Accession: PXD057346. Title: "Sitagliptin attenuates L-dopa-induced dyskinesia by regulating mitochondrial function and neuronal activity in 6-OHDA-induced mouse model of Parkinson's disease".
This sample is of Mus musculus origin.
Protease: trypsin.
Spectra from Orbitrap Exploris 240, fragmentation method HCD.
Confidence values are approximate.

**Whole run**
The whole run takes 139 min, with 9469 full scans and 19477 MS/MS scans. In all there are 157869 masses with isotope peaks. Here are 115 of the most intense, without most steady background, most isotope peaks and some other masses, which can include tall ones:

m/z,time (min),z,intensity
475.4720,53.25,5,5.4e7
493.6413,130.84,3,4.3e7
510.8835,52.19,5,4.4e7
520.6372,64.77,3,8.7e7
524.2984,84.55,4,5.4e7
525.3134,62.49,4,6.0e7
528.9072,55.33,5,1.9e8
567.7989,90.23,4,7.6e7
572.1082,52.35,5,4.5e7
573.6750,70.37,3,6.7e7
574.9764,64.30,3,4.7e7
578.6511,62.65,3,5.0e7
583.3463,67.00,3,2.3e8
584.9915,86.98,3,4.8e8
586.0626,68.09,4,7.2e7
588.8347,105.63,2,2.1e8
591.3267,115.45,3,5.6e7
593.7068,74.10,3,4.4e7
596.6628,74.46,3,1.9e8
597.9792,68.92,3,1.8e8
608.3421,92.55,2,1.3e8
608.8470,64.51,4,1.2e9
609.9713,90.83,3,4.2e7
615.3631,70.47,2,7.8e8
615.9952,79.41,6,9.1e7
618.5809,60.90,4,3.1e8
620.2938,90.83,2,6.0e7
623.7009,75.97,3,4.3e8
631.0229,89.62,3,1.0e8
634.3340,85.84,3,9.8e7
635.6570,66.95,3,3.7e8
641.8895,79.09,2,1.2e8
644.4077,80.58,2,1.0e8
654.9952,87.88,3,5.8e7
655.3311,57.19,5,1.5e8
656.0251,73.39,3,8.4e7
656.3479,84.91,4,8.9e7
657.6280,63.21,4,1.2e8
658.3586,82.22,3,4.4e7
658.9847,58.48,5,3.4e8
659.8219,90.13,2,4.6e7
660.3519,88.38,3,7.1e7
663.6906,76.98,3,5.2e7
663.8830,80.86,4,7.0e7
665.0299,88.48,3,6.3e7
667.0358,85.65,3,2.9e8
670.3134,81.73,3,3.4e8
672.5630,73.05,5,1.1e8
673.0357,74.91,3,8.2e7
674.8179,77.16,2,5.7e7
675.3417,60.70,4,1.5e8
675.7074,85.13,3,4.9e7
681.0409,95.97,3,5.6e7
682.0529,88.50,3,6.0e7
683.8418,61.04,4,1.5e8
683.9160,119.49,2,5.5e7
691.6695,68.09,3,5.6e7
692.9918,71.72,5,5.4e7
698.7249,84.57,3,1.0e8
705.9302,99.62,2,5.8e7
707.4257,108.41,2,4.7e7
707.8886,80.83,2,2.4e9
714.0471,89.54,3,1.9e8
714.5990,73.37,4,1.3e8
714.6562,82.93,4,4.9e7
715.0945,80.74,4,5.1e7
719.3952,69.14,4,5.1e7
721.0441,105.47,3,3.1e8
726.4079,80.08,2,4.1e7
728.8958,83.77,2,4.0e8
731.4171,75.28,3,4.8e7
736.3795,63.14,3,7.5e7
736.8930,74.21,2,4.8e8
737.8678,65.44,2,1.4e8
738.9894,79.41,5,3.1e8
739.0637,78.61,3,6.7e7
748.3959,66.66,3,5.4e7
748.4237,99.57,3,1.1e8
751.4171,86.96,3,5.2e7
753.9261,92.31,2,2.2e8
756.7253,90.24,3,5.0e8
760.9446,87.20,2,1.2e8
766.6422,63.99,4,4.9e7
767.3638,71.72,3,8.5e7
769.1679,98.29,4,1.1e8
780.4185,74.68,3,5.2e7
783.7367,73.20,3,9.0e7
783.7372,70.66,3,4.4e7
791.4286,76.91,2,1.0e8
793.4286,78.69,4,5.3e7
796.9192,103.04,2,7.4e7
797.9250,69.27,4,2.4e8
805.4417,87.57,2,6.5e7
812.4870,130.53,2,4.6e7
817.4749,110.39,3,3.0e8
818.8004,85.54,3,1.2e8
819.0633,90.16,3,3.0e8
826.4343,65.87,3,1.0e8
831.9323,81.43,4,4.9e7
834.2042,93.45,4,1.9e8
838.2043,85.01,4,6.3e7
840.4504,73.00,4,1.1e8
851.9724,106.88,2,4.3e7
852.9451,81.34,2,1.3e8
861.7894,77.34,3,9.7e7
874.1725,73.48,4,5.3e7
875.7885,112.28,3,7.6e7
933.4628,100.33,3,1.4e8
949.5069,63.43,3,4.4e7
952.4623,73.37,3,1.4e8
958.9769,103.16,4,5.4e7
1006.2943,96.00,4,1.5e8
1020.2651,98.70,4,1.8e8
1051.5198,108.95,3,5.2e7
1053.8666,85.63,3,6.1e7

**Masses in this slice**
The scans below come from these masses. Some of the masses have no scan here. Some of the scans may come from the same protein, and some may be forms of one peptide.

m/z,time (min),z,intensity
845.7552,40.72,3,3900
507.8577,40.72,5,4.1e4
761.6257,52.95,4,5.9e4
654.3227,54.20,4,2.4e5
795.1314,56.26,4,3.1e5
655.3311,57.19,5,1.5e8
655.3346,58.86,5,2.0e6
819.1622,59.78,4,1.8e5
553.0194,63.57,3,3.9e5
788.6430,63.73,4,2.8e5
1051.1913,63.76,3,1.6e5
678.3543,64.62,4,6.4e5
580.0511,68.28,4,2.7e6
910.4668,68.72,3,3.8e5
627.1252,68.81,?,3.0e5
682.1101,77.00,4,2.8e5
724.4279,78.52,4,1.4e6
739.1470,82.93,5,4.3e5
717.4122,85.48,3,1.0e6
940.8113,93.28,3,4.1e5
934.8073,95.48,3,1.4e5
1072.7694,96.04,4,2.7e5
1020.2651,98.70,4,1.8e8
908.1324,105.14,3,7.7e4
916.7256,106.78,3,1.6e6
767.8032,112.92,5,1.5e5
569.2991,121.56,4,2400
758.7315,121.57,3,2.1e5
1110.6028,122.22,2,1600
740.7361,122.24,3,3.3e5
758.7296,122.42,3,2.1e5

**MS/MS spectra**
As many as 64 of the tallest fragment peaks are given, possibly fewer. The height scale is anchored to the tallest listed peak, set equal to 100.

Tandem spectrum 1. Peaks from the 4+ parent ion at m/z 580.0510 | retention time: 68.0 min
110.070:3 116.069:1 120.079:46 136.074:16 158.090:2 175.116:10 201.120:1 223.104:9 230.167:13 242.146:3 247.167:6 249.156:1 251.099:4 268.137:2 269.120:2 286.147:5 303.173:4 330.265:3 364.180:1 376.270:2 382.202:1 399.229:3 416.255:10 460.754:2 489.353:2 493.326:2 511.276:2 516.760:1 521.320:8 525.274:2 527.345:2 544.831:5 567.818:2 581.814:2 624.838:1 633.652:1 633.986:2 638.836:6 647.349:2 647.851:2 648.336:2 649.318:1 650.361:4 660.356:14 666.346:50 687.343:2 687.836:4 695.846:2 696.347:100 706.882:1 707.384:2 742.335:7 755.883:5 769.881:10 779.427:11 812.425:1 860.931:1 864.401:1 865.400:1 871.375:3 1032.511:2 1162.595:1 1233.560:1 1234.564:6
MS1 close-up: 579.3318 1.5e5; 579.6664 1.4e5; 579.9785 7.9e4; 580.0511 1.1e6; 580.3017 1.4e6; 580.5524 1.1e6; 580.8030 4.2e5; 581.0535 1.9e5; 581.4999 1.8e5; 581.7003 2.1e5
Leading candidate: (+229.16)-KYEGGRELNDFISYLQR
Reliability: 0.60
Other contenders: K(+229.16)YEGGRELNDFISYLQR (0.40)
Too few site-determining ions to place the modification firmly.
From: Protein disulfide-isomerase A3 (Pdia3, P27773)
Fragment assignments for the leading candidate: y1 (175.116), y2 (303.173), y3 (416.255), y5 (666.346), y6 (779.427), b2 (521.320), b3 (650.361), b4 (707.384), b6++ (460.754), b7++ (525.274), b8++ (581.814), b9++ (638.836), b10++ (696.347), b11++ (769.881), y1-NH3 (158.090), y2-NH3 (286.147), y3-NH3 (399.229), y5-H2O (648.336), y5-NH3 (649.318), b7-NH3 (1032.511), b7-NH3++ (516.760), b10-H2O++ (687.343), b10-NH3++ (687.836), b13-H2O++ (860.931), a1 (330.265), a2 (493.326), IS internal (201.120), SY-CO internal (223.104), LQ internal (242.146), SY internal (251.099), ISY internal (364.180), imm. F (120.079), imm. Y (136.074), cleaved tag (230.167)

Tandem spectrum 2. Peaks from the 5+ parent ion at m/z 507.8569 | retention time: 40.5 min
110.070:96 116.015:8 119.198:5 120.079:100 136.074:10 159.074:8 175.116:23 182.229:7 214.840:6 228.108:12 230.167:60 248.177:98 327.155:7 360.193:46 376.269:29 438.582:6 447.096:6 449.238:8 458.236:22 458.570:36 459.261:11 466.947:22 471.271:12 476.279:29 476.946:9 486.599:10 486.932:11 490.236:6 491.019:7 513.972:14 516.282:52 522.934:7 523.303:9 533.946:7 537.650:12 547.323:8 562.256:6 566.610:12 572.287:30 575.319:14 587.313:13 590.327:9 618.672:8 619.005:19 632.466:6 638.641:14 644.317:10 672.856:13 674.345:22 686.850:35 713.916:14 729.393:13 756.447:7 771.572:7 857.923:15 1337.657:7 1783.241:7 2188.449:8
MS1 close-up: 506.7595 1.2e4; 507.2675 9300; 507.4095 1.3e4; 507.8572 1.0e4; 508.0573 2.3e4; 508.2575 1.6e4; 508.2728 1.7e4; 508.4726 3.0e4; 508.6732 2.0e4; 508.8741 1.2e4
Leading candidate: (+229.16)-RLTGFHETSNINDFSAGVANR
Reliability: 0.90
Other contenders: n/a
From: Glutamine synthetase (Glul, P15105)
Fragment assignments: y1 (175.116), y3 (360.193), y4 (459.261), y5 (516.282), y6 (587.313), y7 (674.345), b6++ (471.271), b10++ (686.850), b10+++ (458.236), b12+++ (533.946), b13++ (857.923), b13+++ (572.287), TG internal (159.074), imm. H (110.070), imm. F (120.079), cleaved tag (230.167), b10+++ 13C (458.570)

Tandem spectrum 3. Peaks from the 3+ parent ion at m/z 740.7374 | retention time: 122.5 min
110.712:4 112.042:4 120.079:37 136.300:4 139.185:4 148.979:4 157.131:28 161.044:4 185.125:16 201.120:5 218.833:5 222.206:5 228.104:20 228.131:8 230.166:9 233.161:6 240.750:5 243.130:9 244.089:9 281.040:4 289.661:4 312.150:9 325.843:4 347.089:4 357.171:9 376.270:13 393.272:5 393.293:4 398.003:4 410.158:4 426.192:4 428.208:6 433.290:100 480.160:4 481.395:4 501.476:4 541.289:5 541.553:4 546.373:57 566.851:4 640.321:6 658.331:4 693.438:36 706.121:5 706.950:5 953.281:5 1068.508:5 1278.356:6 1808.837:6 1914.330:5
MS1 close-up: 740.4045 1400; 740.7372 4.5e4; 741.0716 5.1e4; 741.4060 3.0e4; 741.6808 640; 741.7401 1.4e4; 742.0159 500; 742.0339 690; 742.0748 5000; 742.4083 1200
Leading candidate: AIENIDTLTNLESLFLGK(+229.16)
Reliability: 0.90
Other contenders: n/a
From: Protein phosphatase 1 regulatory subunit 7 (Ppp1r7, Q3UM45)
Fragment assignments: y1 (376.270), y2 (433.290), y3 (546.373), y4 (693.438), b2 (185.125), b4 (428.208), b5 (541.289), b10-NH3 (1068.508), a2 (157.131), SL internal (201.120), NI internal (228.131), IE internal (243.130), EN internal (244.089), IEN internal (357.171), imm. F (120.079), cleaved tag (230.166)

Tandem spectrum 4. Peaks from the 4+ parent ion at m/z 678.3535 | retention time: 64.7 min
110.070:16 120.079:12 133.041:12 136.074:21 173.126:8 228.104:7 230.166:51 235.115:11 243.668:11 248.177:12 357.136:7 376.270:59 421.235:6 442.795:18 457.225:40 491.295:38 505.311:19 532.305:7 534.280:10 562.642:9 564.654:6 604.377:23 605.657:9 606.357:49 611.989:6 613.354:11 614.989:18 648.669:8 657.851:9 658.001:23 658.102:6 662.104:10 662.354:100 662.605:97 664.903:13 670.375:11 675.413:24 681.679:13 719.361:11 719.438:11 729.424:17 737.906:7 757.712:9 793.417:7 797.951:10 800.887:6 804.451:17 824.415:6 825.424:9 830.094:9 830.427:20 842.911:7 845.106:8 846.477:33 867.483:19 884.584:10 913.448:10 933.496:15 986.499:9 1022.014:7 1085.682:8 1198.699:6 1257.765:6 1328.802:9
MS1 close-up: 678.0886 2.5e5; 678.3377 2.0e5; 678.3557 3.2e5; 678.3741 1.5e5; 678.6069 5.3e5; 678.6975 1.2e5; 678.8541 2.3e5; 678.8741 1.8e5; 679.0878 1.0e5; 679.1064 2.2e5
Leading candidate: (+229.16)-AM(+15.99)REEN(+0.98)GLK(+229.16)C(+57.02)IEEAIDK(+229.16)
Reliability: 0.85
Other contenders: another sequence or form (0.15)
From: Glutamine synthetase (Glul, P15105)
Fragment assignments: y1 (376.270), y2 (491.295), y3 (604.377), y4 (675.413), y5 (804.451), y6 (933.496), y11++ (867.483), b6-CH4SO (913.448), parent-CH4SO++++ (662.354), imm. C(cam) (133.041), cleaved tag (230.166), parent-CH4SO++++ 13C (662.605)

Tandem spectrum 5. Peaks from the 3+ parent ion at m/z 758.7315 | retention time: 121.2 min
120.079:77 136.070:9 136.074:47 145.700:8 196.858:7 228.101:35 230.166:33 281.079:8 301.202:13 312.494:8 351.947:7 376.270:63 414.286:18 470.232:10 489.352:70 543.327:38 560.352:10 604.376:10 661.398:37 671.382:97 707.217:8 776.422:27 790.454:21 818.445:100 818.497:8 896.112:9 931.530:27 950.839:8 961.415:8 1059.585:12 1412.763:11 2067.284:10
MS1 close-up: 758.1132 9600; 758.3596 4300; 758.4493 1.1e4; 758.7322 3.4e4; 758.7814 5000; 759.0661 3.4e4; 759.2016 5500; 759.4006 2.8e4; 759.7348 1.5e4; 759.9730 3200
Leading candidate: (+229.16)-ALEQFLQEYFDGN(+0.98)LK(+229.16)
Reliability: 0.99
Other contenders: n/a
From: Protein disulfide-isomerase A3 (Pdia3, P27773)
Fragment assignments: y1 (376.270), y2 (489.352), y3 (604.376), y4 (661.398), y5 (776.422), b1 (301.202), b2 (414.286), b3 (543.327), b4 (671.382), b5 (818.445), b6 (931.530), b7 (1059.585), a5 (790.454), imm. F (120.079), imm. Y (136.074), cleaved tag (230.166)

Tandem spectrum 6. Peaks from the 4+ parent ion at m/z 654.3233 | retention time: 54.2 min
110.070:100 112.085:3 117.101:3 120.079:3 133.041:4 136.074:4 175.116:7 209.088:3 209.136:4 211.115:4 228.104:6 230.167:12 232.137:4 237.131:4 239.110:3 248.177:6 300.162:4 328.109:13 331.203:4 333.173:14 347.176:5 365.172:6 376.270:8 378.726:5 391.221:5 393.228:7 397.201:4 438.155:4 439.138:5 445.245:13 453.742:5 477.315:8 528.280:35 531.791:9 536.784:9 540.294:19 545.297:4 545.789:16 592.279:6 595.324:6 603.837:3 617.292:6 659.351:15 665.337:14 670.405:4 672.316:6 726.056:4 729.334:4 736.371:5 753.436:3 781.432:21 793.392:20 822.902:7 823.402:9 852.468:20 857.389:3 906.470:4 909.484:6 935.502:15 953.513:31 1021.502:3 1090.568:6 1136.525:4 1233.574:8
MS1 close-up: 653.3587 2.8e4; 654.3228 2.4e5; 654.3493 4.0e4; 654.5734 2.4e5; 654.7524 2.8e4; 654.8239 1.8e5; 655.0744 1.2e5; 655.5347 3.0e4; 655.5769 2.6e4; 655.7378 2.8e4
Leading candidate: (+229.16)-YFLQATHVQPDDIGAHM(+15.99)NVGR
Reliability: 0.99
Other contenders: n/a
From: Protein O-mannosyl-transferase TMTC3 (Tmtc3, Q8BRH0)
Fragment assignments: y1 (175.116), y2 (232.137), y3 (331.203), y4 (445.245), y5 (592.279), y6 (729.334), y6++ (365.172), y8 (857.389), b1 (393.228), b2 (540.294), b4 (781.432), b5 (852.468), b6 (953.513), b7 (1090.568), b7++ (545.789), b8++ (595.324), b9++ (659.351), b12++ (822.902), y5-CH4SO (528.280), y6-CH4SO (665.337), y6-CH4SO++ (333.173), y7-CH4SO (736.371), y8-CH4SO (793.392), y10-CH4SO (1021.502), y11-CH4SO (1136.525), y12-CH4SO (1233.574), b6-H2O (935.502), b7-H2O++ (536.784), a4 (753.436), HV-CO internal (209.136), TH-CO internal (211.115), HV internal (237.131), TH internal (239.110), PDD internal (328.109), imm. H (110.070), imm. R-NH3 (112.085), imm. F (120.079), imm. Y (136.074), cleaved tag (230.167), b12++ 13C (823.402)

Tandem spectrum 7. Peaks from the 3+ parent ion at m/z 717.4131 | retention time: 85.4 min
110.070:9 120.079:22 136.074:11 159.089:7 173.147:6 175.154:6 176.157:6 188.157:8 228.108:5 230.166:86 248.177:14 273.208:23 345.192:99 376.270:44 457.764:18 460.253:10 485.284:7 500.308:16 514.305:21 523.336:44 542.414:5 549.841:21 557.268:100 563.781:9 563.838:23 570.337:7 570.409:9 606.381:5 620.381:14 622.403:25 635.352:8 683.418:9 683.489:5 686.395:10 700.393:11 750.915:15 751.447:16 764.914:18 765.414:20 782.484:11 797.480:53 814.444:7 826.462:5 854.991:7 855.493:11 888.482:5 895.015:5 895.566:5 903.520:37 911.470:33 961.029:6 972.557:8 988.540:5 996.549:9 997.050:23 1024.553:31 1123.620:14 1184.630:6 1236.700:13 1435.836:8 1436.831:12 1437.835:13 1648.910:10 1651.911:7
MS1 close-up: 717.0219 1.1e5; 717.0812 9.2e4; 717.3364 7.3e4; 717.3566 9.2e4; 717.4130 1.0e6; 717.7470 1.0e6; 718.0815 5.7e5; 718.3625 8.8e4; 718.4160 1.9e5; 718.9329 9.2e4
Leading candidate: (+229.16)-DPN(+0.98)K(+229.16)LVLC(+57.02)EVFK(+229.16)
Reliability: 0.99
Other contenders: n/a
From: Glutamine synthetase (Glul, P15105)
Fragment assignments: y1 (376.270), y2 (523.336), y3 (622.403), y4 (751.447), y5 (911.470), y6 (1024.553), y7 (1123.620), y8 (1236.700), y9++ (797.480), y10++ (854.991), y11++ (903.520), b1 (345.192), b3 (557.268), b4++ (457.764), b5++ (514.305), b6++ (563.838), b7++ (620.381), b8++ (700.393), b9++ (764.914), b10++ (814.444), PN(+0.98)K(+229.16) internal (570.337), K(+229.16)LV internal (570.409), PN(+0.98)K(+229.16)L internal (683.418), K(+229.16)LVL internal (683.489), PN(+0.98)K(+229.16)LV internal (782.484), PN(+0.98)K(+229.16)LVL internal (895.566), imm. F (120.079), cleaved tag (230.166), b9++ 13C (765.414), y10++ 13C (855.493)

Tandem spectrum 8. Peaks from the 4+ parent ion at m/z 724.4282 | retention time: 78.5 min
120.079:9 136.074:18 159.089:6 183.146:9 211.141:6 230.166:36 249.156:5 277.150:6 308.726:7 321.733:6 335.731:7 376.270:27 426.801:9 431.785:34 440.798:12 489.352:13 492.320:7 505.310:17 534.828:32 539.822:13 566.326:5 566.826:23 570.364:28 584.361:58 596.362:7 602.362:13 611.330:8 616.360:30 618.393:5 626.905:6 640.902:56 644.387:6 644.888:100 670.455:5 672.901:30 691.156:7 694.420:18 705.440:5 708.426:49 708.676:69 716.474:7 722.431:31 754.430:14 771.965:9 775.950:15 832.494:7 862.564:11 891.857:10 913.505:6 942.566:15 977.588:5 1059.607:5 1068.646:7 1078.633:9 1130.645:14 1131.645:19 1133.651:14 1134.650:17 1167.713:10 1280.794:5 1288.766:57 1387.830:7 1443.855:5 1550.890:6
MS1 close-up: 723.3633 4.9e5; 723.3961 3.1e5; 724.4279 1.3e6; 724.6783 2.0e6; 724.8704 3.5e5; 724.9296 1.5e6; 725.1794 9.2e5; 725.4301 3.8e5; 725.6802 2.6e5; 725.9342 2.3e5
Leading candidate: (+229.16)-M(+15.99)K(+229.16)PLMGVIYVPLTDK(+229.16)EK(+229.16)
Reliability: 0.75
Other contenders: (+229.16)-MK(+229.16)PLM(+15.99)GVIYVPLTDK(+229.16)EK(+229.16) (0.25)
Too few site-determining ions to place the modification firmly.
From: Protein-L-isoaspartate(D-aspartate) O-methyltransferase (Pcmt1, P23506)
Fragment assignments for the leading candidate: y1 (376.270), y2 (505.310), y3 (862.564), y3++ (431.785), y4 (977.588), y5 (1078.633), y5++ (539.822), y6++ (596.362), y7 (1288.766), y7++ (644.888), y8 (1387.830), y8++ (694.420), y9 (1550.890), y9++ (775.950), y10++ (832.494), b6++ (566.826), b7++ (616.360), b8++ (672.901), b9++ (754.430), b2-CH4SO (670.455), b6-CH4SO (1068.646), b7-CH4SO (1167.713), b8-CH4SO (1280.794), b9-CH4SO (1443.855), parent-CH4SO++++ (708.426), PL-CO internal (183.146), PL internal (211.141), IY-CO internal (249.156), IY internal (277.150), PLTDK(+229.16)E internal (913.505), imm. Y (136.074), cleaved tag (230.166), parent-CH4SO++++ 13C (708.676)

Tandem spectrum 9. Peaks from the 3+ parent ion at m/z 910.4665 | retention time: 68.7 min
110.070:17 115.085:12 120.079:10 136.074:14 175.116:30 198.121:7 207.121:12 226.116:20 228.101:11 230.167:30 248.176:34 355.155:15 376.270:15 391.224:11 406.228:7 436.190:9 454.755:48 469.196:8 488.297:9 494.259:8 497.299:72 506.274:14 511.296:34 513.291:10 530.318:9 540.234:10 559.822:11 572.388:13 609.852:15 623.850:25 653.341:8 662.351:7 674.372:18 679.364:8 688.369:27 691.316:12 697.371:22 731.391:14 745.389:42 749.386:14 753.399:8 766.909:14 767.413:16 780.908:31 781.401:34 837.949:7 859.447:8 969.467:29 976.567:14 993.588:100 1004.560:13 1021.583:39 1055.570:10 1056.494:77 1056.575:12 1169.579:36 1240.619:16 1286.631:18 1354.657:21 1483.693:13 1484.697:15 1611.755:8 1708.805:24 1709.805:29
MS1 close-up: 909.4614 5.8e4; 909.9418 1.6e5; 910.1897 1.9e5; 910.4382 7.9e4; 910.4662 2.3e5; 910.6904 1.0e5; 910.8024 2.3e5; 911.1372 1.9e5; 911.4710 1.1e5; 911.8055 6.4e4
Leading candidate: (+229.16)-SGRPSPPIPQENAISGYSLLTC(+57.02)R
Reliability: 0.99
Other contenders: n/a
From: Plasma kallikrein (Klkb1, P26262)
Fragment assignments: y1 (175.116), y3 (436.190), y5 (662.351), y6 (749.386), y8 (969.467), y9 (1056.494), y10 (1169.579), y11 (1240.619), y12 (1354.657), y13 (1483.693), y14 (1611.755), y15 (1708.805), b3 (530.318), b6++ (406.228), b7++ (454.755), b8 (1021.583), b8++ (511.296), b9++ (559.822), b10++ (623.850), b11++ (688.369), b12++ (745.389), b13++ (780.908), b3-NH3 (513.291), b5-NH3 (697.371), b8-NH3 (1004.560), b11-H2O++ (679.364), a8 (993.588), PQ-CO internal (198.121), PQ internal (226.116), PQE internal (355.155), PQEN internal (469.196), PQENA internal (540.234), imm. Y (136.074), cleaved tag (230.167), y13 13C (1484.697), y15 13C (1709.805)

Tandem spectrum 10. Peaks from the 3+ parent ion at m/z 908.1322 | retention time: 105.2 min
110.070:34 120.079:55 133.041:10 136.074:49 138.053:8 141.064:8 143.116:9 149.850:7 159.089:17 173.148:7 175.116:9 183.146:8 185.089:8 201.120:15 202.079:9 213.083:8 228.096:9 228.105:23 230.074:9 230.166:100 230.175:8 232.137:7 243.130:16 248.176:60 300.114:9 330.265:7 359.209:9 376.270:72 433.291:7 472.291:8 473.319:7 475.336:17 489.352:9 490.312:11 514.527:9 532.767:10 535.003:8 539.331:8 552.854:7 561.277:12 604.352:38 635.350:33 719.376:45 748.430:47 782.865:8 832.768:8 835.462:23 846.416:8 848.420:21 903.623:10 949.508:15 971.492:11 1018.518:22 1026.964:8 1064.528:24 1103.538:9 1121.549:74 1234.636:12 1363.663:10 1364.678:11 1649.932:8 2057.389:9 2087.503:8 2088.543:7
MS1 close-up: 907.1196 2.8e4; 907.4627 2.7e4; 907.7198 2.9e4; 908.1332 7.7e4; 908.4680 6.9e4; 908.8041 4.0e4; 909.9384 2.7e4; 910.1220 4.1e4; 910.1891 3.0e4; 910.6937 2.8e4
Leading candidate: (+229.16)-ELYLSNN(+0.98)GIEVIEGLEN(+0.98)NNK(+229.16)
Reliability: 0.98
Other contenders: n/a
From: Protein phosphatase 1 regulatory subunit 7 (Ppp1r7, Q3UM45)
Fragment assignments: y1 (376.270), y2 (490.312), y3 (604.352), y4 (719.376), y5 (848.420), y7 (1018.518), b1 (359.209), b2 (472.291), b3 (635.350), b4 (748.430), b5 (835.462), b6 (949.508), b7 (1064.528), b8 (1121.549), b9 (1234.636), b10 (1363.663), b8-H2O (1103.538), LS internal (201.120), SN internal (202.079), NN(+0.98) internal (230.074), IE internal (243.130), imm. Y (136.074), cleaved tag (230.166), b10 13C (1364.678)

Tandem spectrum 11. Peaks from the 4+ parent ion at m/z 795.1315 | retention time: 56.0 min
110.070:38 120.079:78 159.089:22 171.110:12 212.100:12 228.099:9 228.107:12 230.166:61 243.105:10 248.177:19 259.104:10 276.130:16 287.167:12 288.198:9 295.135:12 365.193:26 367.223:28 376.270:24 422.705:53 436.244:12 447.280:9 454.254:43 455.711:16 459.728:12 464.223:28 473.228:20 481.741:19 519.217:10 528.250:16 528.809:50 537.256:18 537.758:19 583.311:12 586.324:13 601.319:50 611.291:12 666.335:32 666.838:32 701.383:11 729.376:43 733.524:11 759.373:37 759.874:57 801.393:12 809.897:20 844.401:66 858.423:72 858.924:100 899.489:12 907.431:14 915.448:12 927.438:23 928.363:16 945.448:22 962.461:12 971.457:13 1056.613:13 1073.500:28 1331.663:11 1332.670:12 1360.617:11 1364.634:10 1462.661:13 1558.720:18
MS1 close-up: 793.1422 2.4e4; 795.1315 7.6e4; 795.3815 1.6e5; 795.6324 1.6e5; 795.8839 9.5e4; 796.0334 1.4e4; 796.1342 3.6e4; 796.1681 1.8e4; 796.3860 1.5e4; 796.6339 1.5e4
Leading candidate: (+229.16)-HSFQDTQFQNPTWC(+57.02)DYC(+57.02)K(+229.16)K(+229.16)
Reliability: 0.99
Other contenders: n/a
From: PDZ domain-containing protein 8 (Pdzd8, B9EJ80)
Fragment assignments: y1 (376.270), y2 (733.524), y3++ (447.280), y4 (1056.613), y4++ (528.809), y5++ (586.324), y6 (1331.663), y6++ (666.335), y7++ (759.373), y8++ (809.897), y9++ (858.423), y10++ (915.448), b1 (367.223), b2 (454.254), b3 (601.319), b4 (729.376), b4++ (365.193), b5 (844.401), b5++ (422.705), b6 (945.448), b6++ (473.228), b7 (1073.500), b7++ (537.256), b10 (1462.661), b2-H2O (436.244), b3-H2O (583.311), b6-H2O (927.438), b6-H2O++ (464.223), b7-H2O++ (528.250), a4 (701.383), NP internal (212.100), QN internal (243.105), FQ internal (276.130), imm. H (110.070), imm. F (120.079), imm. W (159.089), cleaved tag (230.166), b7++ 13C (537.758), y6++ 13C (666.838), y7++ 13C (759.874), y9++ 13C (858.924), y6 13C (1332.670)

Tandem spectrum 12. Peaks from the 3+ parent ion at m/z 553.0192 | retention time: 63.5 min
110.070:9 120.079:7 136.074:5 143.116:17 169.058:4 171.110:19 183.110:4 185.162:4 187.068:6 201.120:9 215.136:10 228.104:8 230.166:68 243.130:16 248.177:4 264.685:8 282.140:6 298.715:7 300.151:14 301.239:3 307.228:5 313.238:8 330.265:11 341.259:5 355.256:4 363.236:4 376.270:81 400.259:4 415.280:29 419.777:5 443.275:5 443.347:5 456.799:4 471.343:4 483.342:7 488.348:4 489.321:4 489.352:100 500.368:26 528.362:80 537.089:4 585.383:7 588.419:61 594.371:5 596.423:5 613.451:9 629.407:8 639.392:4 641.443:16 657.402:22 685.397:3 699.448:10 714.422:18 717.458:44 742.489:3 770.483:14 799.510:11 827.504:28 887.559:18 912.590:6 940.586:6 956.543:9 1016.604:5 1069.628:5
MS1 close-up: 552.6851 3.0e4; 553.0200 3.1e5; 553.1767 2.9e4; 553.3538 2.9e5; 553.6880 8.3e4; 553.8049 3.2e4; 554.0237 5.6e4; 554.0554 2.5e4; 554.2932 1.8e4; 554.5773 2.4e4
Leading candidate: IGK(+229.16)IEGLEVLK(+229.16)
Reliability: 0.99
Other contenders: n/a
From: Protein phosphatase 1 regulatory subunit 7 (Ppp1r7, Q3UM45)
Fragment assignments: y1 (376.270), y2 (489.352), y3 (588.419), y4 (717.458), y6 (887.559), y7 (1016.604), b2 (171.110), b3 (528.362), b3++ (264.685), b4 (641.443), b5 (770.483), b6 (827.504), b7 (940.586), b8 (1069.628), y2-H2O (471.343), y4-H2O (699.448), a2 (143.116), a3 (500.368), a4 (613.451), a5 (742.489), a6 (799.510), a7 (912.590), EG-H2O internal (169.058), EG internal (187.068), IE-CO internal (215.136), IE internal (243.130), IEG-H2O internal (282.140), IEG internal (300.151), GK(+229.16) internal (415.280), GK(+229.16)IE internal (657.402), cleaved tag (230.166)

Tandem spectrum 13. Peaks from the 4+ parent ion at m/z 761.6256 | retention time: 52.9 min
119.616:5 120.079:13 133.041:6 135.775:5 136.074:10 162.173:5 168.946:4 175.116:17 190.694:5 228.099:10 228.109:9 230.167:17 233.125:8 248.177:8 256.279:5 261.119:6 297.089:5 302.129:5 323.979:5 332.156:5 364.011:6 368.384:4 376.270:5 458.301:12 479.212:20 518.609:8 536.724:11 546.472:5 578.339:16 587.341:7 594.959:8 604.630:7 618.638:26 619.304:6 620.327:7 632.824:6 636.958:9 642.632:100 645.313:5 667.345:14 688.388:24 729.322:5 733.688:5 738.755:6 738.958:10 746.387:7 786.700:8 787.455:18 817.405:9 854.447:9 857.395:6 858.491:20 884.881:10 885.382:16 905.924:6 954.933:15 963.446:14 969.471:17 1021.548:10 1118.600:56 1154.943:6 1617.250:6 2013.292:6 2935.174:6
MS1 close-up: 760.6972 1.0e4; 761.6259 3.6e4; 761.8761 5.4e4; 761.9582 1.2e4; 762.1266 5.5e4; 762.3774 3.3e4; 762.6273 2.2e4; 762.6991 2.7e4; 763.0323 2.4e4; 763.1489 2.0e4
Leading candidate: K(+229.16)GYFEDRRPSANC(+57.02)DPYAVTEAIVR
Reliability: 0.70
Other contenders: (+229.16)-KGYFEDRRPSANC(+57.02)DPYAVTEAIVR (0.20)
Too few site-determining ions to place the modification firmly.
From: Glutamine synthetase (Glul, P15105)
Fragment assignments for the leading candidate: y1 (175.116), y4 (458.301), y5 (587.341), y6 (688.388), y7 (787.455), y8 (858.491), y9 (1021.548), y10 (1118.600), b3 (578.339), b5 (854.447), b6 (969.471), b13++ (905.924), b14++ (963.446), b14+++ (642.632), b8-NH3++ (632.824), b12-NH3++ (817.405), b14-NH3++ (954.933), PY-CO internal (233.125), PY internal (261.119), TEA internal (302.129), PYA internal (332.156), imm. F (120.079), imm. C(cam) (133.041), imm. Y (136.074), cleaved tag (230.167)

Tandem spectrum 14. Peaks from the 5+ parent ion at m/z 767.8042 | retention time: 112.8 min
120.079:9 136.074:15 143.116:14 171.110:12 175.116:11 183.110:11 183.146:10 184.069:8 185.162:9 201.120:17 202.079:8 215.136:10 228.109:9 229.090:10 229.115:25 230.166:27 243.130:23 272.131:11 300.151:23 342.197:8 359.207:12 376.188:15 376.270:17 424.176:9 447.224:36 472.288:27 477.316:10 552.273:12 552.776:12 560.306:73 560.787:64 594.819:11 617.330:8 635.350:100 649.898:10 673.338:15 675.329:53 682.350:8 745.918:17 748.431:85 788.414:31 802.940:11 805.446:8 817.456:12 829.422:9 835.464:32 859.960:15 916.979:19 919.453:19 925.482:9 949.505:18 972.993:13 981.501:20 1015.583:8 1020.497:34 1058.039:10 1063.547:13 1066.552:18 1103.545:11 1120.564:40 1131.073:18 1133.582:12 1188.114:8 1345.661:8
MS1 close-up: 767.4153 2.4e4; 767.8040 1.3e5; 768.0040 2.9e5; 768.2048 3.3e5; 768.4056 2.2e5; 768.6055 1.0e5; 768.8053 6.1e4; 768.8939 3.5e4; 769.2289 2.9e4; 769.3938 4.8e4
Compared with scan 10, this peptide measures about 1112.61 Da heavier. Recurring here: scan 10's b1, b2, b3, b4, b5 and b6.
Leading candidate: (+229.16)-ELYLSNNGIEVIEGLENNNK(+229.16)LTMLDIASNR
Reliability: 0.99
Other contenders: n/a
From: Protein phosphatase 1 regulatory subunit 7 (Ppp1r7, Q3UM45)
Fragment assignments: y1 (175.116), y3 (376.188), y4 (447.224), y5 (560.306), y6 (675.329), y7 (788.414), y8 (919.453), y9 (1020.497), y10 (1133.582), y11++ (745.918), y12++ (802.940), y13++ (859.960), y14++ (916.979), y15++ (981.501), y17++ (1066.552), y18++ (1131.073), b1 (359.207), b2 (472.288), b3 (635.350), b4 (748.431), b5 (835.464), b6 (949.505), b7 (1063.547), b8 (1120.564), y2-NH3 (272.131), y15-NH3++ (972.993), y17-NH3++ (1058.039), b5-H2O (817.456), b8-NH3 (1103.545), b10-NH3 (1345.661), GI-CO internal (143.116), GI internal (171.110), LS-H2O internal (183.110), SN-H2O internal (184.069), LS internal (201.120), SN internal (202.079), LT internal (215.136), NN internal (229.090), EV internal (229.115), IE internal (243.130), GIE internal (300.151), IEV internal (342.197), imm. Y (136.074), cleaved tag (230.166)

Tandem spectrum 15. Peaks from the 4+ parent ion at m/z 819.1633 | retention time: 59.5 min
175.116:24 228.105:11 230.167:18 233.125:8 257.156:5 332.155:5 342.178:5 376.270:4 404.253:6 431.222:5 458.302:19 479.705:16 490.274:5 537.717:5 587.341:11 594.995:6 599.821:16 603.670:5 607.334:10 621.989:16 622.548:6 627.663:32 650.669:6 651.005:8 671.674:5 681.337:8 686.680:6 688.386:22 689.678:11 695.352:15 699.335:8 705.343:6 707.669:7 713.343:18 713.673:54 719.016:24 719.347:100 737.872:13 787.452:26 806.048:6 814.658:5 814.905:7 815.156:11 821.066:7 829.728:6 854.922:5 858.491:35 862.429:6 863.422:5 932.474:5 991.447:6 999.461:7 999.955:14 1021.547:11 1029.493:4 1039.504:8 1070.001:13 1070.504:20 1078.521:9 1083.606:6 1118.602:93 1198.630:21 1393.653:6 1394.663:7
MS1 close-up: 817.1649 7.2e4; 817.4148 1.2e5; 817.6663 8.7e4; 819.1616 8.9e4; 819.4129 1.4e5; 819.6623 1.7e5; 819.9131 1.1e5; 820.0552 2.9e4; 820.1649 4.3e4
Leading candidate: (+229.16)-K(+229.16)GYFEDRRPSAN(+0.98)C(+57.02)DPYAVTEAIVR
Reliability: 0.70
Other contenders: (+229.16)-K(+229.16)GYFEDR(+0.98)RPSANC(+57.02)DPYAVTEAIVR (0.05); another sequence or form (0.25)
Too few site-determining ions to place the modification firmly.
From: Glutamine synthetase (Glul, P15105), if the peptide is right
Fragment assignments for the leading candidate: y1 (175.116), y4 (458.302), y5 (587.341), y6 (688.386), y7 (787.452), y8 (858.491), y9 (1021.547), y10 (1118.602), y12 (1393.653), b3++ (404.253), b5 (1083.606), b6 (1198.630), b6++ (599.821), b12+++ (627.663), b14++ (1078.521), b14+++ (719.347), b16+++ (806.048), b17+++ (829.728), y2-NH3 (257.156), y18-H2O++ (1029.493), b12-NH3++ (932.474), b14-NH3++ (1070.001), parent-H2O++++ (814.658), parent-NH3++++ (814.905), PYA internal (332.155), PYAV internal (431.222), cleaved tag (230.167), parent-NH3++++ 13C (815.156), b14-NH3++ 13C (1070.504), y12 13C (1394.663)

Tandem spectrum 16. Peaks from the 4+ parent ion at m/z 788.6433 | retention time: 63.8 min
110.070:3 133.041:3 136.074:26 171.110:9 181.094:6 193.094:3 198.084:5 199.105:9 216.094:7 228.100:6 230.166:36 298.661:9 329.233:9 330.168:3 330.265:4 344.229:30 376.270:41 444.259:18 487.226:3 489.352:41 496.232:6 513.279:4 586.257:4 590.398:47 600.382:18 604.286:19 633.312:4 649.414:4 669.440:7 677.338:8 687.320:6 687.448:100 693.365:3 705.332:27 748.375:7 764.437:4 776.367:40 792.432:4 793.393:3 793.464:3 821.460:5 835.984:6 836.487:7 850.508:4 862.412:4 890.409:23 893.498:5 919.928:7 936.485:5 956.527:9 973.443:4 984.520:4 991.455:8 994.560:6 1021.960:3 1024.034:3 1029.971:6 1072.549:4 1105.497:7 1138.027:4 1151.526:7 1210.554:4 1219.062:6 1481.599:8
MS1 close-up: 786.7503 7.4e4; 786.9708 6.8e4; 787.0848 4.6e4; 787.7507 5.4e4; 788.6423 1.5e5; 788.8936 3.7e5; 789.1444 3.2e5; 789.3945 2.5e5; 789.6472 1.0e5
Leading candidate: (+229.16)-VDC(+57.02)TANTNTC(+57.02)N(+0.98)K(+229.16)YGVSGYPTLK(+229.16)
Reliability: 0.99
Other contenders: n/a
From: Protein disulfide-isomerase A3 (Pdia3, P27773)
Fragment assignments: y1 (376.270), y2 (489.352), y3 (590.398), y4 (687.448), y4++ (344.229), y5 (850.508), y7 (994.560), y11++ (835.984), y12++ (893.498), y14++ (1024.034), b1 (329.233), b2 (444.259), b3 (604.286), b4 (705.332), b5 (776.367), b6 (890.409), b7 (991.455), b8 (1105.497), b11 (1481.599), b12++ (919.928), b14++ (1029.971), b17++ (1151.526), y4-H2O (669.440), y15-NH3++ (1072.549), b4-H2O (687.320), b7-H2O (973.443), a4 (677.338), a5 (748.375), a6 (862.412), PT-CO internal (171.110), PT-H2O internal (181.094), NT-H2O internal (198.084), PT internal (199.105), NT internal (216.094), C(+57.02)N(+0.98)K(+229.16) internal (633.312), N(+0.98)K(+229.16)YG internal (693.365), imm. C(cam) (133.041), imm. Y (136.074), cleaved tag (230.166), y11++ 13C (836.487)

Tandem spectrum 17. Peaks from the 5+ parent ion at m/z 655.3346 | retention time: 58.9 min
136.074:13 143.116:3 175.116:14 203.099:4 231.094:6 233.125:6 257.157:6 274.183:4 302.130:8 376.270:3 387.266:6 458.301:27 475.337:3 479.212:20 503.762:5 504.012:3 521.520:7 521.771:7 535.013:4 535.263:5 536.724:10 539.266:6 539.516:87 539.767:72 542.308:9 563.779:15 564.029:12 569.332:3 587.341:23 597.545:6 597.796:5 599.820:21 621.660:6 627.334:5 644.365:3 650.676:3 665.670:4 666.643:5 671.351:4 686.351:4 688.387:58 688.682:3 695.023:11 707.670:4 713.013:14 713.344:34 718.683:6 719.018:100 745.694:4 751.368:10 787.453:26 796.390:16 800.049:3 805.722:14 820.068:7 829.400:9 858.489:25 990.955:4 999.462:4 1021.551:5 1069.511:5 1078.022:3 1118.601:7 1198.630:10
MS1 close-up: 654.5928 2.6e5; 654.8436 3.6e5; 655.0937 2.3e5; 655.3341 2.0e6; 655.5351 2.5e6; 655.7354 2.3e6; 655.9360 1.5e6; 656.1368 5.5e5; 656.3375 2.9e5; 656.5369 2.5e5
Leading candidate: (+229.16)-K(+229.16)GYFEDRRPSANC(+57.02)DPYAVTEAIVR
Reliability: 0.99
Other contenders: n/a
From: Glutamine synthetase (Glul, P15105)
Fragment assignments: y1 (175.116), y2 (274.183), y3 (387.266), y4 (458.301), y5 (587.341), y6 (688.387), y7 (787.453), y8 (858.489), y9 (1021.551), y10 (1118.601), b5++ (542.308), b6 (1198.630), b6++ (599.820), b12+++ (627.334), b14++ (1078.022), b14+++ (719.018), b15+++ (751.368), b16+++ (805.722), b17+++ (829.400), y2-NH3 (257.157), y5-H2O (569.332), b14-NH3++ (1069.511), TE-CO internal (203.099), TE internal (231.094), TEA internal (302.130), imm. Y (136.074)

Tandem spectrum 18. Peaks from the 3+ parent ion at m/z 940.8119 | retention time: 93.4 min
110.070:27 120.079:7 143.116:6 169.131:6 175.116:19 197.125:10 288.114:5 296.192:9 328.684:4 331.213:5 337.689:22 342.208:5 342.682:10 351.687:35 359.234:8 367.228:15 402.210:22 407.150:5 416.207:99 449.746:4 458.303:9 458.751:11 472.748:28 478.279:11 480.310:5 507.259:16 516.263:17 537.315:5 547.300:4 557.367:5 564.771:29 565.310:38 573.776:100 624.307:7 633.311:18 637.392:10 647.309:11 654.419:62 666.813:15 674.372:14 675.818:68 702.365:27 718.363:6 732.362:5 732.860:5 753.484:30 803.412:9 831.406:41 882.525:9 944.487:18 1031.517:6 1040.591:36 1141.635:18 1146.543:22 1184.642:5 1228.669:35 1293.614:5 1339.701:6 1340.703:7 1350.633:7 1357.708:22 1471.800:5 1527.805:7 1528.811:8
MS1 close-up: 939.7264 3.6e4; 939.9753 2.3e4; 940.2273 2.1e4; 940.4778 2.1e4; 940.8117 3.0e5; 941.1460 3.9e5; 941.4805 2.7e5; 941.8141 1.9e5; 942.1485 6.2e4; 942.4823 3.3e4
Leading candidate: (+229.16)-TFSHELSDFGLESTTGEVPVVAIR
Reliability: 0.99
Other contenders: n/a
From: Protein disulfide-isomerase A3 (Pdia3, P27773)
Fragment assignments: y1 (175.116), y3 (359.234), y4 (458.303), y5 (557.367), y6 (654.419), y7 (753.484), y8 (882.525), y10 (1040.591), y11 (1141.635), y12 (1228.669), y13 (1357.708), y15 (1527.805), b1 (331.213), b2 (478.279), b3 (565.310), b4 (702.365), b4++ (351.687), b5 (831.406), b5++ (416.207), b6 (944.487), b6++ (472.748), b7 (1031.517), b7++ (516.263), b8 (1146.543), b8++ (573.776), b9 (1293.614), b9++ (647.309), b10 (1350.633), b10++ (675.818), b11++ (732.362), y3-NH3 (342.208), y6-NH3 (637.392), y13-H2O (1339.701), b3-H2O (547.300), b4-H2O++ (342.682), b7-H2O++ (507.259), b8-H2O++ (564.771), b10-H2O++ (666.813), a3 (537.315), a4 (674.372), a5 (803.412), VP-CO internal (169.131), VP internal (197.125), TGE internal (288.114), VPV internal (296.192), PVVA internal (367.228), SDFG internal (407.150), PVVAI internal (480.310), imm. H (110.070), imm. F (120.079), b11++ 13C (732.860), y13-H2O 13C (1340.703), y15 13C (1528.811)

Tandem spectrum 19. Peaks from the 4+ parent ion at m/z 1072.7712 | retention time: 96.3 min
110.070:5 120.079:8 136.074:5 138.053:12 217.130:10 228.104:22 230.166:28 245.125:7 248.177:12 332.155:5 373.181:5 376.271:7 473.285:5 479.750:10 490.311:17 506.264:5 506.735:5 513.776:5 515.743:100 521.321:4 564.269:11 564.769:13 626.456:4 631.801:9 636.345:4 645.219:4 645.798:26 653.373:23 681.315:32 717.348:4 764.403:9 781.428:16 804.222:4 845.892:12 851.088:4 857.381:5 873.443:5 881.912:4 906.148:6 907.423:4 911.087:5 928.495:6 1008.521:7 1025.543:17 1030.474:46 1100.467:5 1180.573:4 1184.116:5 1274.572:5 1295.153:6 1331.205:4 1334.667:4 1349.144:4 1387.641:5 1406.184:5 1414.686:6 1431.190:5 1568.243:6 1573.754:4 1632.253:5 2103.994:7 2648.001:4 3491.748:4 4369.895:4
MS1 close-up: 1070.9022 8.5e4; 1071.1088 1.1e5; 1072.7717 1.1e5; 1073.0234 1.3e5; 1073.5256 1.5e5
Leading candidate: (+229.16)-RPSANC(+57.02)DPYAVTEAIVRTC(+57.02)LLN(+0.98)ETGDEPFQYK(+229.16)N
Reliability: 0.50
Other contenders: (+229.16)-RPSANC(+57.02)DPYAVTEAIVR(+0.98)TC(+57.02)LLNETGDEPFQYK(+229.16)N (0.15); another sequence or form (0.35)
Too few site-determining ions to place the modification firmly.
From: Glutamine synthetase (Glul, P15105), if the peptide is right
Fragment assignments for the leading candidate: y2 (490.311), y3 (653.373), y4 (781.428), y5 (928.495), y6 (1025.543), y22++ (1414.686), b7 (1030.474), b7++ (515.743), b8++ (564.269), b9++ (645.798), b10++ (681.315), b13++ (845.892), b23++ (1431.190), b27++ (1632.253), y2-NH3 (473.285), y3-NH3 (636.345), y4-NH3 (764.403), y6-NH3 (1008.521), b7-H2O++ (506.735), PF-CO internal (217.130), PF internal (245.125), PYA internal (332.155), PFQ internal (373.181), YK(+229.16) internal (521.321), PSANC(+57.02)D internal (645.219), imm. F (120.079), imm. Y (136.074), cleaved tag (230.166), b8++ 13C (564.769)

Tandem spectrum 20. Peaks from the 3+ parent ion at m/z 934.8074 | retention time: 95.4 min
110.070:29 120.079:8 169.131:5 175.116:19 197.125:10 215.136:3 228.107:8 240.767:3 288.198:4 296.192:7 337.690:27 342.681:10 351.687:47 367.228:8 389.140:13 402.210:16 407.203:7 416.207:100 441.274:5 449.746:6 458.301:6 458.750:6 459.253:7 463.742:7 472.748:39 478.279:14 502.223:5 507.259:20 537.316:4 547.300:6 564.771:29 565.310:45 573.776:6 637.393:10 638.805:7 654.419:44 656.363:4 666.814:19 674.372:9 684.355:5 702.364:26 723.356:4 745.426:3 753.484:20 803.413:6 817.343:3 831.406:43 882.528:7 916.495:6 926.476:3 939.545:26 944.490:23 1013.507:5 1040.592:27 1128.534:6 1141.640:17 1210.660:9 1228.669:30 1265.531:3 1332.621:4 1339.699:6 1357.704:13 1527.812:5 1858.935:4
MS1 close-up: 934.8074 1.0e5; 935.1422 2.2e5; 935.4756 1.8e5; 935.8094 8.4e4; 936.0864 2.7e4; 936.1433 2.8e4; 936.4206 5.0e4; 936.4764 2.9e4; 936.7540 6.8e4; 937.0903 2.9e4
Compared with scan 18, the neutral mass is about 18.01 Da lighter. The peaks in common include scan 18's y6, y7, y8, y10, y11, y12, y13 and y15. Moved by the same mass, divided by the ion's charge: that scan's b7 to 1013.507, b7++ to 507.259, b8 to 1128.534, b8++ to 564.771, b10 to 1332.621.
Leading candidate: (+229.16)-TFSHELS(-18.01)DFGLESTTGEVPVVAIR
Reliability: 0.85
Other contenders: another sequence or form (0.15)
From: Protein disulfide-isomerase A3 (Pdia3, P27773)
Fragment assignments: y1 (175.116), y2 (288.198), y4 (458.301), y6 (654.419), y7 (753.484), y8 (882.528), y9 (939.545), y10 (1040.592), y11 (1141.640), y12 (1228.669), y13 (1357.704), y15 (1527.812), y18 (1858.935), b2 (478.279), b3 (565.310), b4 (702.364), b4++ (351.687), b5 (831.406), b5++ (416.207), b6 (944.490), b6++ (472.748), b7 (1013.507), b7++ (507.259), b8 (1128.534), b8++ (564.771), b10 (1332.621), b10++ (666.814), b11++ (723.356), y4-NH3 (441.274), y6-NH3 (637.393), y12-H2O (1210.660), y13-H2O (1339.699), b3-H2O (547.300), b4-H2O (684.355), b4-H2O++ (342.681), b5-H2O++ (407.203), b6-H2O (926.476), b6-H2O++ (463.742), a3 (537.316), a4 (674.372), a5 (803.413), a6 (916.495), VP-CO internal (169.131), VP internal (197.125), VPV internal (296.192), PVVA internal (367.228), S(-18.01)DFG internal (389.140), imm. H (110.070), imm. F (120.079)

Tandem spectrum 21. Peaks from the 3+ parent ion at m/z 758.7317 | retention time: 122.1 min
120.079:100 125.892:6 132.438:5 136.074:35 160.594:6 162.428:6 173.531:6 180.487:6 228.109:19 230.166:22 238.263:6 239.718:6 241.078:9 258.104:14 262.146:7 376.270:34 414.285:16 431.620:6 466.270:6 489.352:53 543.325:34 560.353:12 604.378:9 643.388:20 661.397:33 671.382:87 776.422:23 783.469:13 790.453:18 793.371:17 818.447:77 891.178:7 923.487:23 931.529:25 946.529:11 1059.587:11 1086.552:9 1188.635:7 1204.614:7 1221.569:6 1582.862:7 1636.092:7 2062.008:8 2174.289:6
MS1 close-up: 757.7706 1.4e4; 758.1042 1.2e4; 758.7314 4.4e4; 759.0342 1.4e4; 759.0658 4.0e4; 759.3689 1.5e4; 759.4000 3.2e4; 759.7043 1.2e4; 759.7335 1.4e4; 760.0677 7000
Same precursor as scan 5. Recurring here: scan 5's b5, b6, b7, y1, y2, y3, y4 and y5.
Leading candidate: (+229.16)-ALEQFLQEYFDGN(+0.98)LK(+229.16)
Reliability: 0.99
Other contenders: n/a
From: Protein disulfide-isomerase A3 (Pdia3, P27773)
Fragment assignments: y1 (376.270), y2 (489.352), y3 (604.378), y4 (661.397), y5 (776.422), y6 (923.487), y7 (1086.552), b2 (414.285), b3 (543.325), b4 (671.382), b5 (818.447), b6 (931.529), b7 (1059.587), b8 (1188.635), y4-H2O (643.388), a5 (790.453), EQ internal (258.104), imm. F (120.079), imm. Y (136.074), cleaved tag (230.166)

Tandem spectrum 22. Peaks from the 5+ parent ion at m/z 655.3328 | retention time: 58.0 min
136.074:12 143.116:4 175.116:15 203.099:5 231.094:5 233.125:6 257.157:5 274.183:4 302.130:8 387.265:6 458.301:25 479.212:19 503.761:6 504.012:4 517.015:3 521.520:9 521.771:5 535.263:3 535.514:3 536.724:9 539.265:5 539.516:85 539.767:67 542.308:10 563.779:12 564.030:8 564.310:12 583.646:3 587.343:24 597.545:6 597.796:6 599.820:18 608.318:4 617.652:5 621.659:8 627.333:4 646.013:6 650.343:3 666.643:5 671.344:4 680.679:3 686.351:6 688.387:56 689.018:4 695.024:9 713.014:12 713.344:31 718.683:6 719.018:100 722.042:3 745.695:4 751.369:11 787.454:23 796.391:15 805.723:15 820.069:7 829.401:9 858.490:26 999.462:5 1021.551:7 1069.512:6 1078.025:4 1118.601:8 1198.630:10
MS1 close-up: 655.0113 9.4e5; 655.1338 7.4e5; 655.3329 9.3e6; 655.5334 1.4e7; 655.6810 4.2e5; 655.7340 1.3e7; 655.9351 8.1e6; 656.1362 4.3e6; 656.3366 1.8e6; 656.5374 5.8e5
The same precursor as scan 17. Shared peaks include scan 17's y3, y4, y5, y6, y7, y8, y9 and y10.
Leading candidate: (+229.16)-K(+229.16)GYFEDRRPSANC(+57.02)DPYAVTEAIVR
Reliability: 0.99
Other contenders: n/a
From: Glutamine synthetase (Glul, P15105)
Fragment assignments: y1 (175.116), y2 (274.183), y3 (387.265), y4 (458.301), y5 (587.343), y6 (688.387), y7 (787.454), y8 (858.490), y9 (1021.551), y10 (1118.601), b5++ (542.308), b6 (1198.630), b6++ (599.820), b12+++ (627.333), b13+++ (680.679), b14++ (1078.025), b14+++ (719.018), b15+++ (751.369), b16+++ (805.723), b17+++ (829.401), y2-NH3 (257.157), y11-H2O++ (608.318), b14-NH3++ (1069.512), TE-CO internal (203.099), TE internal (231.094), TEA internal (302.130), imm. Y (136.074)

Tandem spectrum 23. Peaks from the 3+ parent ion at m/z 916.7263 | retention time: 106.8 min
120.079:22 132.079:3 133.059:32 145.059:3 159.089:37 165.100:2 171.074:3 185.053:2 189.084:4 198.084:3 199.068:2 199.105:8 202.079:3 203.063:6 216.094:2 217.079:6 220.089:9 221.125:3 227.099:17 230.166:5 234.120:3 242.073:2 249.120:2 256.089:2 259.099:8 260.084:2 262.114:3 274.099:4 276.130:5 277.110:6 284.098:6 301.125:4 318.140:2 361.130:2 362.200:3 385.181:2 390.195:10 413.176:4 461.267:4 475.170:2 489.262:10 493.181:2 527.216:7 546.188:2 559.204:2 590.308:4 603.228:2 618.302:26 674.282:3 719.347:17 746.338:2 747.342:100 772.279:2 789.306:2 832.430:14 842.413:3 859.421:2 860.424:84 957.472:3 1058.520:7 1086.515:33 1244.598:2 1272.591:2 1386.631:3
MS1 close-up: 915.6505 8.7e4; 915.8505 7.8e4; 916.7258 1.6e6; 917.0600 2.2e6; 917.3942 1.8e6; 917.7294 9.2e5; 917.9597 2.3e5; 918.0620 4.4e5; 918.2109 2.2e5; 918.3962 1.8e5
Leading candidate: (+229.16)-C(+57.02)VEELPEWNFDGSSTFQSEGSN
Reliability: 0.99
Other contenders: n/a
From: Glutamine synthetase (Glul, P15105)
Fragment assignments: y1 (133.059), y2 (220.089), y3 (277.110), y5 (493.181), b1 (390.195), b2 (489.262), b3 (618.302), b4 (747.342), b5 (860.424), b6 (957.472), b7 (1086.515), b8 (1272.591), b9 (1386.631), y2-H2O (202.079), y2-NH3 (203.063), y3-H2O (259.099), y3-NH3 (260.084), y5-H2O (475.170), y6-H2O (603.228), b5-H2O (842.413), a1 (362.200), a2 (461.267), a3 (590.308), a4 (719.347), a5 (832.430), a7 (1058.520), a8 (1244.598), GS internal (145.059), ST-H2O internal (171.074), ST internal (189.084), QS-H2O internal (198.084), SE-H2O internal (199.068), PE-CO internal (199.105), QS internal (216.094), SE internal (217.079), TF-CO internal (221.125), PE internal (227.099), NF-CO internal (234.120), TF internal (249.120), SEG-H2O internal (256.089), NF internal (262.114), SEG internal (274.099), FQ internal (276.130), WN internal (301.125), SEGS internal (361.130), PEW internal (413.176), PEWN internal (527.216), PEWNF internal (674.282), PEWNFD internal (789.306), imm. F (120.079), imm. W (159.089), cleaved tag (230.166)

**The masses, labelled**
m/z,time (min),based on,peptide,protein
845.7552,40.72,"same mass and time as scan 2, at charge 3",(+229.16)-RLTGFHETSNINDFSAGVANR,Glul
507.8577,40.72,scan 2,(+229.16)-RLTGFHETSNINDFSAGVANR,Glul
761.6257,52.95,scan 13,K(+229.16)GYFEDRRPSANC(+57.02)DPYAVTEAIVR (site uncertain),Glul
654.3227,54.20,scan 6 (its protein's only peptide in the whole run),(+229.16)-YFLQATHVQPDDIGAHM(+15.99)NVGR,Tmtc3 (rests on one peptide)
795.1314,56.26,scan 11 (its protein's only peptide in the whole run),(+229.16)-HSFQDTQFQNPTWC(+57.02)DYC(+57.02)K(+229.16)K(+229.16),Pdzd8 (rests on one peptide)
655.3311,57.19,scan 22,(+229.16)-K(+229.16)GYFEDRRPSANC(+57.02)DPYAVTEAIVR,Glul
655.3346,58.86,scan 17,(+229.16)-K(+229.16)GYFEDRRPSANC(+57.02)DPYAVTEAIVR,Glul
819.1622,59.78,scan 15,(+229.16)-K(+229.16)GYFEDRRPSAN(+0.98)C(+57.02)DPYAVTEAIVR (uncertain),"Glul, if the peptide is right"
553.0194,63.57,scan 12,IGK(+229.16)IEGLEVLK(+229.16),Ppp1r7
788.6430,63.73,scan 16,(+229.16)-VDC(+57.02)TANTNTC(+57.02)N(+0.98)K(+229.16)YGVSGYPTLK(+229.16),Pdia3
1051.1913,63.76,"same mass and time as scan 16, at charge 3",(+229.16)-VDC(+57.02)TANTNTC(+57.02)N(+0.98)K(+229.16)YGVSGYPTLK(+229.16),Pdia3
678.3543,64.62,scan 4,(+229.16)-AM(+15.99)REEN(+0.98)GLK(+229.16)C(+57.02)IEEAIDK(+229.16),Glul
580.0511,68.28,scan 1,(+229.16)-KYEGGRELNDFISYLQR (site uncertain),Pdia3
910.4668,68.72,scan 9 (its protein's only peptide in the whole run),(+229.16)-SGRPSPPIPQENAISGYSLLTC(+57.02)R,Klkb1 (rests on one peptide)
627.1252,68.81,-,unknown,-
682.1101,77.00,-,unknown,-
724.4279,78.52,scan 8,(+229.16)-M(+15.99)K(+229.16)PLMGVIYVPLTDK(+229.16)EK(+229.16) (site uncertain),Pcmt1
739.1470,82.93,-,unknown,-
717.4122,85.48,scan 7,(+229.16)-DPN(+0.98)K(+229.16)LVLC(+57.02)EVFK(+229.16),Glul
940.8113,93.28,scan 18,(+229.16)-TFSHELSDFGLESTTGEVPVVAIR,Pdia3
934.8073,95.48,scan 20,(+229.16)-TFSHELS(-18.01)DFGLESTTGEVPVVAIR,Pdia3
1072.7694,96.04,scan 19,(+229.16)-RPSANC(+57.02)DPYAVTEAIVRTC(+57.02)LLN(+0.98)ETGDEPFQYK(+229.16)N (uncertain),"Glul, if the peptide is right"
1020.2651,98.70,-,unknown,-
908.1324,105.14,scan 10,(+229.16)-ELYLSNN(+0.98)GIEVIEGLEN(+0.98)NNK(+229.16),Ppp1r7
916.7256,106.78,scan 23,(+229.16)-C(+57.02)VEELPEWNFDGSSTFQSEGSN,Glul
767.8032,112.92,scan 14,(+229.16)-ELYLSNNGIEVIEGLENNNK(+229.16)LTMLDIASNR,Ppp1r7
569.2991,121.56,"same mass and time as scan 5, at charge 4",(+229.16)-ALEQFLQEYFDGN(+0.98)LK(+229.16),Pdia3
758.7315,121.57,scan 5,(+229.16)-ALEQFLQEYFDGN(+0.98)LK(+229.16),Pdia3
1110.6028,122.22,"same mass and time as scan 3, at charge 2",AIENIDTLTNLESLFLGK(+229.16),Ppp1r7
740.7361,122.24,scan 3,AIENIDTLTNLESLFLGK(+229.16),Ppp1r7
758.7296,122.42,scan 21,(+229.16)-ALEQFLQEYFDGN(+0.98)LK(+229.16),Pdia3

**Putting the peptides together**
- Scans 1, 5, 16, 18, 20 and 21: 4 peptides of Protein disulfide-isomerase A3 (Pdia3, P27773). These scans cover residues 83-104, 306-329, 348-362 and 466-482 of its 505 residues.
- Scans 2, 4, 7, 13, 17, 22 and 23: 5 peptides of Glutamine synthetase (Glul, P15105). These scans cover residues 53-74, 92-103, 260-276, 299-319 and 334-357 of its 373 residues. Scans 15 and 19 may belong here too.
- Scans 3, 10, 12 and 14: 4 peptides of Protein phosphatase 1 regulatory subunit 7 (Ppp1r7, Q3UM45). These scans cover residues 89-99, 201-218 and 257-286 of its 361 residues.